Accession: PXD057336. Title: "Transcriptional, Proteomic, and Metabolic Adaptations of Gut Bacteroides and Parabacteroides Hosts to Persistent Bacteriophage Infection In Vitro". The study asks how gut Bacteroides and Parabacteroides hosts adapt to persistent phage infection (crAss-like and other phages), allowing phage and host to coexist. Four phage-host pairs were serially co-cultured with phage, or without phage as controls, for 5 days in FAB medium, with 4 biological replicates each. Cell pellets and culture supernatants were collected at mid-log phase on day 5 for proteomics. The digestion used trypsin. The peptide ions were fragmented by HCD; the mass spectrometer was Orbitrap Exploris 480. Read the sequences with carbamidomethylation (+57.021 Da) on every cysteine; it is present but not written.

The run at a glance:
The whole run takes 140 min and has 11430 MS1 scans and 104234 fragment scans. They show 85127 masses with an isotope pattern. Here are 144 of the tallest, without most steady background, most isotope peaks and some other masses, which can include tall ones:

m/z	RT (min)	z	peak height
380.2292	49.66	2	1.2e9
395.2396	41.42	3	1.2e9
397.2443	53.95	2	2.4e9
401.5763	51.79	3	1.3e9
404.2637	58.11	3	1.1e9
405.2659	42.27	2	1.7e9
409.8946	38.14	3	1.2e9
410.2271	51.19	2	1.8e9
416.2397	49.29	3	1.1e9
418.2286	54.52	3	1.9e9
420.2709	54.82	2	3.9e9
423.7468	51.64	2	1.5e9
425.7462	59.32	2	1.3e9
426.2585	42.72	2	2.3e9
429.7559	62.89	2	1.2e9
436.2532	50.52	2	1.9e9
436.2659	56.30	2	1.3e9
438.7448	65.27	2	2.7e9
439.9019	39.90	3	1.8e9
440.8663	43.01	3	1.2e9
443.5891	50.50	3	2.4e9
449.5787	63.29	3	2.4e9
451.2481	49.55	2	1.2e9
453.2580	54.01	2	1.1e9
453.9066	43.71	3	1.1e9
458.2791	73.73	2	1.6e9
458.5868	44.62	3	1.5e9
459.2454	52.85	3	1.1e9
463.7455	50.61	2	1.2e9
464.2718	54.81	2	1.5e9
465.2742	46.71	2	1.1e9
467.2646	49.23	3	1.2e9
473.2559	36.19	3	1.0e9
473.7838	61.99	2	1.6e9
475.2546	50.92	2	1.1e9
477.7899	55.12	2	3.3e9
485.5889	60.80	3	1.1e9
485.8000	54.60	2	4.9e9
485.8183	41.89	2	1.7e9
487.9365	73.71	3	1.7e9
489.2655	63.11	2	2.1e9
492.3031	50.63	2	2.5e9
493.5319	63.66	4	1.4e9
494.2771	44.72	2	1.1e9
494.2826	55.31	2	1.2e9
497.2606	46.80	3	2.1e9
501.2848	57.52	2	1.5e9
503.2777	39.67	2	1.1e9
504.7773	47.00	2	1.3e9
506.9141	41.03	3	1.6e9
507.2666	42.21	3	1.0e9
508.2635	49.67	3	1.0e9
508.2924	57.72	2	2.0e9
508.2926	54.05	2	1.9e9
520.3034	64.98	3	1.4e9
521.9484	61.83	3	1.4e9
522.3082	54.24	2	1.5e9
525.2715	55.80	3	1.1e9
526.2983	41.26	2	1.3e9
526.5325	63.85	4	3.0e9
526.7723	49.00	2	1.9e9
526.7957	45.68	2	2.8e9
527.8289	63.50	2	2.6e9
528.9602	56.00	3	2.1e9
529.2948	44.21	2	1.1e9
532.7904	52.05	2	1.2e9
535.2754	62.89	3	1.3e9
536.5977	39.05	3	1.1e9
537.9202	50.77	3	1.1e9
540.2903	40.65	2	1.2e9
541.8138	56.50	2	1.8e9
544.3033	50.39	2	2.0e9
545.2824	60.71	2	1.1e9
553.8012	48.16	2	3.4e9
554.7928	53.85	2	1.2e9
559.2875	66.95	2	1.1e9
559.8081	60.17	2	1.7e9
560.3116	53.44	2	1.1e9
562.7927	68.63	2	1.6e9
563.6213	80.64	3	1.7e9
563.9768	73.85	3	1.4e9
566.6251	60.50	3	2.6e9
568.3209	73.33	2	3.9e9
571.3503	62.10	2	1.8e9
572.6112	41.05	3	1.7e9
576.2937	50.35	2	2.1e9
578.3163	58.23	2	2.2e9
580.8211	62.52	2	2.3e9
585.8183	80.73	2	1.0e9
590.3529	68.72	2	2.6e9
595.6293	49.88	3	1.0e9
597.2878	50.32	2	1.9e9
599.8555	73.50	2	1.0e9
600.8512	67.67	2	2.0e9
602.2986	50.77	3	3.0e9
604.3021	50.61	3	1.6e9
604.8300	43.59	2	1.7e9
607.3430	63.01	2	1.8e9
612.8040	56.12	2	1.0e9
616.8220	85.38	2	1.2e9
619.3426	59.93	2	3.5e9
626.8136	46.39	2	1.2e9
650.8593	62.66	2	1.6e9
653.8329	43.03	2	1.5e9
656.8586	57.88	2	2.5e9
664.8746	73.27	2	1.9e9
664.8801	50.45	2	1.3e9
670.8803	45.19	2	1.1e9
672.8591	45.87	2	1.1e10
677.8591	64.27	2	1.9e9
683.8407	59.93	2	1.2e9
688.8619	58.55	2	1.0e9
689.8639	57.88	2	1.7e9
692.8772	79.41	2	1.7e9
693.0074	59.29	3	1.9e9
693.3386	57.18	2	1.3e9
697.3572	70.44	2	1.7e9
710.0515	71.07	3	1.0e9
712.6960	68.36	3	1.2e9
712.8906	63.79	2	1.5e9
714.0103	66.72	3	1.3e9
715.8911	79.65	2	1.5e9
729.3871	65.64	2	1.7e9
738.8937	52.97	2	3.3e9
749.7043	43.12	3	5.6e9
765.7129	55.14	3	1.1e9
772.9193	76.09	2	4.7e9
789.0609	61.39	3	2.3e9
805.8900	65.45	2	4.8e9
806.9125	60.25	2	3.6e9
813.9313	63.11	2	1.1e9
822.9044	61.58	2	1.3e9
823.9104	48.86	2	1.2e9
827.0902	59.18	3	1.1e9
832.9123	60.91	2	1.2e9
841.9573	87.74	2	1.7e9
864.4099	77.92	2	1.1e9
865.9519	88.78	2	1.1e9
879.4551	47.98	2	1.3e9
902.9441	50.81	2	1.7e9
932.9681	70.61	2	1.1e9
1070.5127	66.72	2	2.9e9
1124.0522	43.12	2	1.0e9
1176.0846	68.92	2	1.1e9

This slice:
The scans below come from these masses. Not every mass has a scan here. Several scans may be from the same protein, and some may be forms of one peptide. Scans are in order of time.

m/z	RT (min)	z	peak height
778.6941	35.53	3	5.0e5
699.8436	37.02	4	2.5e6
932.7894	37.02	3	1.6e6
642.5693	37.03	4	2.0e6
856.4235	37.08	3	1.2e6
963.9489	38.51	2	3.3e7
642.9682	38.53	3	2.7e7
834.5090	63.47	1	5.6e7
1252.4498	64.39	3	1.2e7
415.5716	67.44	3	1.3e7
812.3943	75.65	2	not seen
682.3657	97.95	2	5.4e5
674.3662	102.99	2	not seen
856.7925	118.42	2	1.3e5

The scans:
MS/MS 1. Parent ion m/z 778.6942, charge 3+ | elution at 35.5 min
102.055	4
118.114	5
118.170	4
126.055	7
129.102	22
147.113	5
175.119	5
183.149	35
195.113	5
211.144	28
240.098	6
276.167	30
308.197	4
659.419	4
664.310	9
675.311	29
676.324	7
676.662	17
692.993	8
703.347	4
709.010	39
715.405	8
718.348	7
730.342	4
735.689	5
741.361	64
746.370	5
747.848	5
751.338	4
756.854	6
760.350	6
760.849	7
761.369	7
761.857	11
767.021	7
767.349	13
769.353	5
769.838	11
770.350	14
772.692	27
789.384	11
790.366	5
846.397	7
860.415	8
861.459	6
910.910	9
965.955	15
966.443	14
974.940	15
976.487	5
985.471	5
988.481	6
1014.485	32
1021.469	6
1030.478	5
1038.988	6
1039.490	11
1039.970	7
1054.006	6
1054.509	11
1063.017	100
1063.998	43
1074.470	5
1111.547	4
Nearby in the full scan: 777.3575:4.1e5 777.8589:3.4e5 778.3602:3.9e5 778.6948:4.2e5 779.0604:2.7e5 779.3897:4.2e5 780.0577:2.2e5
Plausible peptides: unassigned

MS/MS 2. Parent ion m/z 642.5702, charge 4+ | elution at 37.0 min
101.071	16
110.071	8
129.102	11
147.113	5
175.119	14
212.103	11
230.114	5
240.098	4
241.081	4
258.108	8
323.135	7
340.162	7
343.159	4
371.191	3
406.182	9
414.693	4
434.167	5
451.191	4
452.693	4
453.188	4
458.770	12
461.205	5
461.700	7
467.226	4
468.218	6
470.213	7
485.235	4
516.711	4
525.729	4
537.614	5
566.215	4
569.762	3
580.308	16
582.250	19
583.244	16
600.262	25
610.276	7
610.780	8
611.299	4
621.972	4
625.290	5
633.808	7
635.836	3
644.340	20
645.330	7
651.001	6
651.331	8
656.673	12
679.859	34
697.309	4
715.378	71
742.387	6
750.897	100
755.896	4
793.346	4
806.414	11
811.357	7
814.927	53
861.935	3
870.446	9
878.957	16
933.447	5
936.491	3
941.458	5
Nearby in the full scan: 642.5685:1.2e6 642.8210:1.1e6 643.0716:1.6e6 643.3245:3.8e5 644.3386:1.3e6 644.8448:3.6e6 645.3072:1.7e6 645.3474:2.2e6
Plausible peptides:
- QELNDPNQQAAAQQDTREQVKR, probability 99%
Protein: Protein translocase subunit SecA (secA, A0AAQ0LVM8, Bacteroides intestinalis)
Labelled peaks: 101.071 a1 | 175.119 y1 | 212.103 internal-PN | 230.114 a2 | 240.098 b2-H2O | 241.081 b2-NH3 | 258.108 b2 | 340.162 internal-PNQ | 343.159 internal-LND | 371.191 b3 | 458.770 y7²⁺ | 467.226 b4-H2O | 468.218 internal-PNQQ | 485.235 b4 | 580.308 y9²⁺ | 582.250 b5-H2O | 600.262 b5 | 644.340 y10²⁺ | 656.673 y17³⁺ | 679.859 y11²⁺ | 697.309 b6 | 715.378 y12²⁺ | 742.387 y13-NH3²⁺ | 750.897 y13²⁺ | 793.346 b7-H2O | 806.414 y14-NH3²⁺ | 811.357 b7 | 814.927 y14²⁺ | 870.446 y15-NH3²⁺ | 878.957 y15²⁺

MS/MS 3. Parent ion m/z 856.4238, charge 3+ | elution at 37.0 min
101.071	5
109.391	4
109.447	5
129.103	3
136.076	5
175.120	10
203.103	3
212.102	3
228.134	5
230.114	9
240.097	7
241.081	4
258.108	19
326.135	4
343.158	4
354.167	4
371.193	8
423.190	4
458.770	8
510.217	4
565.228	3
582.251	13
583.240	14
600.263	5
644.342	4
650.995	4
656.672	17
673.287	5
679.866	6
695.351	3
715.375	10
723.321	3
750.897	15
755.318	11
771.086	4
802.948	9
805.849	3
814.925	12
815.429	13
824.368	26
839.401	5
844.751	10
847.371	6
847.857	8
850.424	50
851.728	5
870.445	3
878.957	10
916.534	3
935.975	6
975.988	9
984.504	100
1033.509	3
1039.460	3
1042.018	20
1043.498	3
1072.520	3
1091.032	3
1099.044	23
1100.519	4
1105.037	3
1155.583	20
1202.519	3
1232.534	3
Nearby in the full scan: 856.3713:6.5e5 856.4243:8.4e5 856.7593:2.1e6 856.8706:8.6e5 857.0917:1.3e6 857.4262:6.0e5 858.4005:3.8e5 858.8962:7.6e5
The same neutral mass as scan 2, in a different charge state and at about the same time. Shared peaks include scan 2's y1, y7²⁺, y10²⁺, y11²⁺, y12²⁺, y13²⁺, y14²⁺ and y15²⁺.
Plausible peptides:
- QELNDPNQQAAAQQDTREQVKR, probability 99%
Protein: Protein translocase subunit SecA (secA, A0AAQ0LVM8, Bacteroides intestinalis)
Labelled peaks: 101.071 a1 | 175.120 y1 | 212.102 internal-PN | 228.134 internal-LN | 230.114 a2 | 240.097 b2-H2O | 241.081 b2-NH3 | 258.108 b2 | 343.158 internal-LND | 354.167 b3-NH3 | 371.193 b3 | 458.770 y7²⁺ | 582.251 b5-H2O | 583.240 b5-NH3 | 600.263 b5 | 644.342 y10²⁺ | 679.866 y11²⁺ | 715.375 y12²⁺ | 750.897 y13²⁺ | 814.925 y14²⁺ | 815.429 y14²⁺+i | 850.424 precursor-H2O³⁺ | 870.445 y15-NH3²⁺ | 878.957 y15²⁺ | 916.534 y7 | 935.975 y16²⁺ | 975.988 y17-NH3²⁺ | 984.504 y17²⁺ | 1033.509 y18-NH3²⁺ | 1042.018 y18²⁺ | 1099.044 y19²⁺ | 1155.583 y20²⁺
Apparently also in the isolation window: TTYNCGDKVYSM[Oxidation]EK (2+), giving 203.103 b2 | 423.190 y3 | 673.287 y5 | 1202.519 b10 | 1232.534 y10

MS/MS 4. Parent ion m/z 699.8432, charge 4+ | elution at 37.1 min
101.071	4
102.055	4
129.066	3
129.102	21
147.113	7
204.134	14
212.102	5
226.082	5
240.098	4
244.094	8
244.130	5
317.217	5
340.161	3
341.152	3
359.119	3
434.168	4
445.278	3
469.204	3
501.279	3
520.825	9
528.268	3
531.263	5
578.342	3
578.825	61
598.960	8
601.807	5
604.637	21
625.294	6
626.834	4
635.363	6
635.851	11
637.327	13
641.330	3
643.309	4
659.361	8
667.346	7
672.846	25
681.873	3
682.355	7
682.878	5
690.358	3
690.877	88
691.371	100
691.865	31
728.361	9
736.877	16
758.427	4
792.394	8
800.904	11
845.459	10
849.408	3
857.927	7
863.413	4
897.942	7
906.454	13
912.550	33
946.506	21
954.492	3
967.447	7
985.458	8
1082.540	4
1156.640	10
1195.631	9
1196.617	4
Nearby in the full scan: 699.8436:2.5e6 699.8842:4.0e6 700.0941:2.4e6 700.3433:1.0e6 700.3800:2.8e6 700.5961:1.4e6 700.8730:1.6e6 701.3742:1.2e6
Plausible peptides:
- EQKQELNDPNQQAAAQQDTREQVK, probability 90%
Protein: Protein translocase subunit SecA (secA, A0AAQ0LVM8, Bacteroides intestinalis)
Labelled peaks: 101.071 imm. Q | 102.055 a1 | 129.102 y1-H2O | 147.113 y1 | 240.098 b2-H2O | 340.161 internal-PNQ | 601.807 y10²⁺ | 604.637 y16³⁺ | 625.294 b5-H2O | 637.327 y11²⁺ | 643.309 b5 | 672.846 y12²⁺ | 728.361 y13-NH3²⁺ | 736.877 y13²⁺ | 792.394 y14-NH3²⁺ | 800.904 y14²⁺ | 849.408 y15-NH3²⁺ | 857.927 y15²⁺ | 897.942 y16-NH3²⁺ | 906.454 y16²⁺ | 967.447 b8-H2O | 985.458 b8
Apparently also in the isolation window: ENDKPKLEQIGK (2+), giving 204.134 y2 | 244.094 b2 | 317.217 y3 | 359.119 b3 | 445.278 y4 | 912.550 y8 | 954.492 b8 | 1082.540 b9 | 1195.631 b10

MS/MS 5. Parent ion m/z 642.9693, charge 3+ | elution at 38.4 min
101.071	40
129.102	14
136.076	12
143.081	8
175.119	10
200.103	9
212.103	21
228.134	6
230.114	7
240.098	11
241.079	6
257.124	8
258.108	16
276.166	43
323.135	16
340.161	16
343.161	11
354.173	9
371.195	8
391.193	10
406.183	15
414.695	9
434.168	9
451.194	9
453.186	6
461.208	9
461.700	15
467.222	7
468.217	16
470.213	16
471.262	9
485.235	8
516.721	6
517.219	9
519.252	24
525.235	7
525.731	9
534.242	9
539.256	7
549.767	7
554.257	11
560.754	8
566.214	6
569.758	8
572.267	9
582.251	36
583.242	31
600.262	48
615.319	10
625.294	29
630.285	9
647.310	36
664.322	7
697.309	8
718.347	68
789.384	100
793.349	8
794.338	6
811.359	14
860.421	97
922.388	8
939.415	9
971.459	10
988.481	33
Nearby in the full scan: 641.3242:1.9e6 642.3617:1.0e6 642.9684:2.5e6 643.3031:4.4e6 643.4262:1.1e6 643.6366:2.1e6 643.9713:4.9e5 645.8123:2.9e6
Relative to scan 3, the neutral mass is about 640.36 Da lighter. Recurring here: scan 3's b2, b3, b5 and y1. Shifted by that mass, divided by the ion's charge: that scan's y7 to 276.166 (y2 here), y17²⁺ to 664.322 (y12²⁺ here).
Plausible peptides:
- QELNDPNQQAAAQQDTR, probability 99%
Protein: Protein translocase subunit SecA (secA, A0AAQ0LVM8, Bacteroides intestinalis)
Labelled peaks: 101.071 a1 | 143.081 internal-AA | 175.119 y1 | 200.103 internal-QA | 212.103 internal-PN | 228.134 internal-LN | 230.114 a2 | 240.098 b2-H2O | 241.079 b2-NH3 | 257.124 internal-QQ | 258.108 b2 | 276.166 y2 | 340.161 internal-PNQ | 343.161 internal-LND | 371.195 b3 | 391.193 y3 | 467.222 b4-H2O | 468.217 internal-PNQQ | 485.235 b4 | 519.252 y4 | 539.256 internal-PNQQA | 549.767 y10-H2O²⁺ | 572.267 a5 | 582.251 b5-H2O | 600.262 b5 | 630.285 y5-NH3 | 647.310 y5 | 664.322 y12²⁺ | 697.309 b6 | 718.347 y6 | 789.384 y7 | 793.349 b7-H2O | 794.338 b7-NH3 | 811.359 b7 | 860.421 y8 | 922.388 b8-NH3 | 939.415 b8 | 971.459 y9-NH3 | 988.481 y9

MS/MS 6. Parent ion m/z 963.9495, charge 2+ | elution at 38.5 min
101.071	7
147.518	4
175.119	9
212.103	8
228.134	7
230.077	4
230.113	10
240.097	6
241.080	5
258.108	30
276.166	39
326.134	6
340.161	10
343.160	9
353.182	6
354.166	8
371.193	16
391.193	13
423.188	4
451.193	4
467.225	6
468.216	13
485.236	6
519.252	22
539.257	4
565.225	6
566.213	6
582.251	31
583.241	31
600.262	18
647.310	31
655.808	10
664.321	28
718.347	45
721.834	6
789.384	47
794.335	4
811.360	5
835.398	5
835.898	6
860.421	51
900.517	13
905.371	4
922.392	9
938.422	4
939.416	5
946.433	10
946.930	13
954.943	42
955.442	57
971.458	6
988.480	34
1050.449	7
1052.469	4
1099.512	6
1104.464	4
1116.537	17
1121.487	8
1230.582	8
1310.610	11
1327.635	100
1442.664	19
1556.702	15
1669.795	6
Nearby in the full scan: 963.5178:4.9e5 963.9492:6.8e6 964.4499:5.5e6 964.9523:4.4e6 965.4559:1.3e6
Same neutral mass as scan 5, at another charge and at about the same time. The peaks in common include scan 5's y3, y4, y5, y6, y7, y8, y9 and y12²⁺.
Plausible peptides:
- QELNDPNQQAAAQQDTR, probability 99%
Protein: Protein translocase subunit SecA (secA, A0AAQ0LVM8, Bacteroides intestinalis)
Labelled peaks: 101.071 a1 | 175.119 y1 | 212.103 internal-PN | 228.134 internal-LN | 230.077 internal-ND | 230.113 a2 | 240.097 b2-H2O | 241.080 b2-NH3 | 258.108 b2 | 276.166 y2 | 340.161 internal-PNQ | 343.160 internal-LND | 353.182 b3-H2O | 354.166 b3-NH3 | 371.193 b3 | 391.193 y3 | 467.225 b4-H2O | 468.216 internal-PNQQ | 485.236 b4 | 519.252 y4 | 539.257 internal-PNQQA | 582.251 b5-H2O | 583.241 b5-NH3 | 600.262 b5 | 647.310 y5 | 655.808 y12-NH3²⁺ | 664.321 y12²⁺ | 718.347 y6 | 721.834 y13²⁺ | 789.384 y7 | 794.335 b7-NH3 | 811.360 b7 | 835.398 y15²⁺ | 835.898 y15²⁺+i | 860.421 y8 | 922.392 b8-NH3 | 939.416 b8 | 954.943 precursor-H2O²⁺ | 955.442 precursor-NH3²⁺ | 971.458 y9-NH3 | 988.480 y9 | 1050.449 b9-NH3 | 1099.512 y10-NH3 | 1116.537 y10 | 1121.487 b10-NH3 | 1230.582 y11 | 1310.610 y12-NH3 | 1327.635 y12 | 1442.664 y13 | 1556.702 y14 | 1669.795 y15

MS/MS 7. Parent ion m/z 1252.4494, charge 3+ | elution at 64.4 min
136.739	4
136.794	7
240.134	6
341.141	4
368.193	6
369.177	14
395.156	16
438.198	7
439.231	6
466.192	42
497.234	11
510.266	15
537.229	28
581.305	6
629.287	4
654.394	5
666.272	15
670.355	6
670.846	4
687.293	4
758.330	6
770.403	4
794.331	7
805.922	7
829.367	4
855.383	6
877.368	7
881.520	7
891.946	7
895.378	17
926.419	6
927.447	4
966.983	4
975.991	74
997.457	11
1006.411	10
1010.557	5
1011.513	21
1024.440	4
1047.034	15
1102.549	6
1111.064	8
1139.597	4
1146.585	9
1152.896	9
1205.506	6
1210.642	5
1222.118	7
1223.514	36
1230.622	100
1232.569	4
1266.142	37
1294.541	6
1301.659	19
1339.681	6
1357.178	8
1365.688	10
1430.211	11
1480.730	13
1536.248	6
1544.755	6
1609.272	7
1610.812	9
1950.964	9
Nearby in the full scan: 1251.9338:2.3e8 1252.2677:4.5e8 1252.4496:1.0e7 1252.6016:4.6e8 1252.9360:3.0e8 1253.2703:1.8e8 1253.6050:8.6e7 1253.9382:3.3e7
Plausible peptides: unassigned

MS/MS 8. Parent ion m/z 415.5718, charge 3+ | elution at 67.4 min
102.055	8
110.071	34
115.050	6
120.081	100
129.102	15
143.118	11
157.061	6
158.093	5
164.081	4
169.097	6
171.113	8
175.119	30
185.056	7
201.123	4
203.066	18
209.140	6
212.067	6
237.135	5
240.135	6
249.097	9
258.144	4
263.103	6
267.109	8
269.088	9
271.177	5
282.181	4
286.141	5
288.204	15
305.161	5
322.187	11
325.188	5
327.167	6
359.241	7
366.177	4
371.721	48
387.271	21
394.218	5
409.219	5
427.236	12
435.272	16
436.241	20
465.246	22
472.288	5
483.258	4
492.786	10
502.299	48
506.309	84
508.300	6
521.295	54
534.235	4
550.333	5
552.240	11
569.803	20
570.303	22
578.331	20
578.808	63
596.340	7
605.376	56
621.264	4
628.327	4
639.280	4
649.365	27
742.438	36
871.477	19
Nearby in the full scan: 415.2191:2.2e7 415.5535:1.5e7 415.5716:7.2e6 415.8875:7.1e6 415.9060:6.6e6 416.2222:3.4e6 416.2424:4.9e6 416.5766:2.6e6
Plausible peptides:
- EGKPAIFDVIR, probability 98%
Protein: Type I restriction enzyme R protein N-terminal domain-containing protein (BILFYP9_02989, A0A6N2W0C4, Bacteroides intestinalis)
Labelled peaks: 102.055 a1 | 120.081 imm. F | 158.093 y1-NH3 | 175.119 y1 | 271.177 y2-NH3 | 282.181 internal-PAI | 288.204 y2 | 325.188 y5²⁺ | 387.271 y3 | 465.246 b5-H2O | 483.258 b5 | 502.299 y4 | 578.331 b6-H2O | 596.340 b6 | 649.365 y5

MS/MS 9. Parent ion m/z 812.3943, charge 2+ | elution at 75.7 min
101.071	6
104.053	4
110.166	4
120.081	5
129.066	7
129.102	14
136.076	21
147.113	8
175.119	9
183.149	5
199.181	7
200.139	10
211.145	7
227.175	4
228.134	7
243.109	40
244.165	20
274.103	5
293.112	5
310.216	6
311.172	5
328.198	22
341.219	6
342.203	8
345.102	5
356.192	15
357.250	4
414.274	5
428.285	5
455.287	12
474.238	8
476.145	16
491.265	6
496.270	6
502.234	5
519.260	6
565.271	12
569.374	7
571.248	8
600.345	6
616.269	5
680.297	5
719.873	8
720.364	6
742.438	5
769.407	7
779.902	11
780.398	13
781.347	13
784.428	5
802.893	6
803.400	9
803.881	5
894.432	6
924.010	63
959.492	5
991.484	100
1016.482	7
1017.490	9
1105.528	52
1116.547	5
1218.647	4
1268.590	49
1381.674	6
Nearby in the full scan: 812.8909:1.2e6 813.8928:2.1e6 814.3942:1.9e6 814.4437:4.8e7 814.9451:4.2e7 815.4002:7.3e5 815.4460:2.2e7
Plausible peptides:
- GANIYNPITDNFER, probability 99%
Protein: histidine kinase (todS_3, A0A6N2SPT2, Bacteroides intestinalis)
Labelled peaks: 101.071 a2 | 120.081 imm. F | 129.066 b2 | 136.076 imm. Y | 175.119 y1 | 183.149 internal-PI-CO | 200.139 internal-NI-CO | 211.145 internal-PI | 228.134 internal-NI | 243.109 b3 | 328.198 a4 | 356.192 b4 | 502.234 b5-NH3 | 519.260 b5 | 565.271 y4 | 616.269 b6-NH3 | 680.297 y5 | 781.347 y6 | 803.881 precursor-NH3²⁺ | 894.432 y7 | 991.484 y8 | 1105.528 y9 | 1268.590 y10 | 1381.674 y11

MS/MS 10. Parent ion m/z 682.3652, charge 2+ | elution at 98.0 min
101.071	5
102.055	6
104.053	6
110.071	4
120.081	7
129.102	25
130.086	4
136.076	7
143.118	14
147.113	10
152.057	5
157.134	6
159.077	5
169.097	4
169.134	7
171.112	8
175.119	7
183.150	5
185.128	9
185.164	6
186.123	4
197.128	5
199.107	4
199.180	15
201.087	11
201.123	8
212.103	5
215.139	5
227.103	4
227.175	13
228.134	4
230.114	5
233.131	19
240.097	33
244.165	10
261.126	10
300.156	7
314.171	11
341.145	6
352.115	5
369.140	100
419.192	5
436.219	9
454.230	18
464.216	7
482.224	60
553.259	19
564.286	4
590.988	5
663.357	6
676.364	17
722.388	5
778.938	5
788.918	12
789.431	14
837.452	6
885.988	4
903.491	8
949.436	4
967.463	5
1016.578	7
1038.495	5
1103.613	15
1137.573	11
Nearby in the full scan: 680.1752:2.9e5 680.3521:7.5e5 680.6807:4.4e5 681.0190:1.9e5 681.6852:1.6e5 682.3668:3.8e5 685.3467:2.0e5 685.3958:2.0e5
Plausible peptides:
- M[Oxidation]LSLNLPVFDAK, probability 90%
Protein: Type I restriction enzyme R protein N-terminal domain-containing protein (BILFYP9_02989, A0A6N2W0C4, Bacteroides intestinalis)
Labelled peaks: 104.053 imm. M | 120.081 imm. F | 129.102 y1-H2O | 130.086 y1-NH3 | 147.113 y1 | 197.128 b2-CH4SO | 201.123 y2-NH3 | 233.131 a2 | 261.126 b2 | 676.364 y6 | 903.491 y8 | 1016.578 y9 | 1103.613 y10

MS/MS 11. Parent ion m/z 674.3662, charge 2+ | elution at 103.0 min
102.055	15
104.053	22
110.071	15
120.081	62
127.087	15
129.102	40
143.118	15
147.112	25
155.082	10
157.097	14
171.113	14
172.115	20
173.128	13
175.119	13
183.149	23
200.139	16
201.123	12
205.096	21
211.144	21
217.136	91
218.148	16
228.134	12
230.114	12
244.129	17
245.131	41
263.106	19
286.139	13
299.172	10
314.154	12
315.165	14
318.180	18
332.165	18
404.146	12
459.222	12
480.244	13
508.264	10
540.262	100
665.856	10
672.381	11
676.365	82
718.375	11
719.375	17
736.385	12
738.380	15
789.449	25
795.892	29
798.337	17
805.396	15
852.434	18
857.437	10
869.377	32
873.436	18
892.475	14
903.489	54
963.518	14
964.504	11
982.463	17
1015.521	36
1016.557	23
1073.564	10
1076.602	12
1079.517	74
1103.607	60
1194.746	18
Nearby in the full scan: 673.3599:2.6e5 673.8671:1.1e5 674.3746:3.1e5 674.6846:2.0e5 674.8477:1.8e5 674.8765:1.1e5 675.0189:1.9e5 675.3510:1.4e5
Relative to scan 10, this peptide measures about 16.00 Da lighter. Recurring here: that scan's y1, y6, y8 and y10. Shifted by that mass: that scan's b2 to 245.131.
Plausible peptides:
- MLSLNLPVFDAK, probability 90%
Protein: Type I restriction enzyme R protein N-terminal domain-containing protein (BILFYP9_02989, A0A6N2W0C4, Bacteroides intestinalis)
Labelled peaks: 104.053 imm. M | 120.081 imm. F | 129.102 y1-H2O | 147.112 y1 | 200.139 y2-H2O | 201.123 y2-NH3 | 217.136 a2 | 218.148 y2 | 245.131 b2 | 314.154 b3-H2O | 315.165 y3-H2O | 332.165 b3 | 459.222 internal-PVFD | 480.244 y4 | 665.856 precursor-NH3²⁺ | 676.365 y6 | 789.449 y7 | 903.489 y8 | 1103.607 y10

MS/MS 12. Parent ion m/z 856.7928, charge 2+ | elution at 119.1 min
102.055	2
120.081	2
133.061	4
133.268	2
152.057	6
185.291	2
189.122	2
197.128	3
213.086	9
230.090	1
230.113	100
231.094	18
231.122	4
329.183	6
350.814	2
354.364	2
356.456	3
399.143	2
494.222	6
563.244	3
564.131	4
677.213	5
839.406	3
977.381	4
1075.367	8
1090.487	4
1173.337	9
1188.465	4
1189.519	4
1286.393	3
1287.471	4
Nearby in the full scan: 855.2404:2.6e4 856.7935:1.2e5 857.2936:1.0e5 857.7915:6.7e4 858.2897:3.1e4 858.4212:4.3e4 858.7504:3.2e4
Plausible peptides: not identified

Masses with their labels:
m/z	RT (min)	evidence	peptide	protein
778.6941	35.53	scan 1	not assigned	-
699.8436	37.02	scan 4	EQKQELNDPNQQAAAQQDTREQVK	secA
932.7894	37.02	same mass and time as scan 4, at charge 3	EQKQELNDPNQQAAAQQDTREQVK	secA
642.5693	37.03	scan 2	QELNDPNQQAAAQQDTREQVKR	secA
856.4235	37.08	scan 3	QELNDPNQQAAAQQDTREQVKR	secA
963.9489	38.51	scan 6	QELNDPNQQAAAQQDTR	secA
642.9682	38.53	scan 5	QELNDPNQQAAAQQDTR	secA
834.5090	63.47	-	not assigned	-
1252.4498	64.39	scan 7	not assigned	-
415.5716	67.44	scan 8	EGKPAIFDVIR	Type I restriction enzyme R protein N-terminal domain-containing protein (A0A6N2W0C4)
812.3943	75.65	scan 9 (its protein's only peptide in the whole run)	GANIYNPITDNFER	histidine kinase (A0A6N2SPT2) (rests on one peptide)
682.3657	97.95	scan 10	M[Oxidation]LSLNLPVFDAK	Type I restriction enzyme R protein N-terminal domain-containing protein (A0A6N2W0C4)
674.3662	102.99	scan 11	MLSLNLPVFDAK	Type I restriction enzyme R protein N-terminal domain-containing protein (A0A6N2W0C4)
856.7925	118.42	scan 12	not assigned	-

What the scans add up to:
- Scans 2, 3, 4, 5 and 6: 3 peptides of Protein translocase subunit SecA (secA, A0AAQ0LVM8, Bacteroides intestinalis). These scans cover residues 1043-1067 of its 1098 residues.
- Scans 8, 10 and 11: 2 peptides of Type I restriction enzyme R protein N-terminal domain-containing protein (BILFYP9_02989, A0A6N2W0C4, Bacteroides intestinalis). These scans cover residues 1-12 and 17-27 of its 149 residues.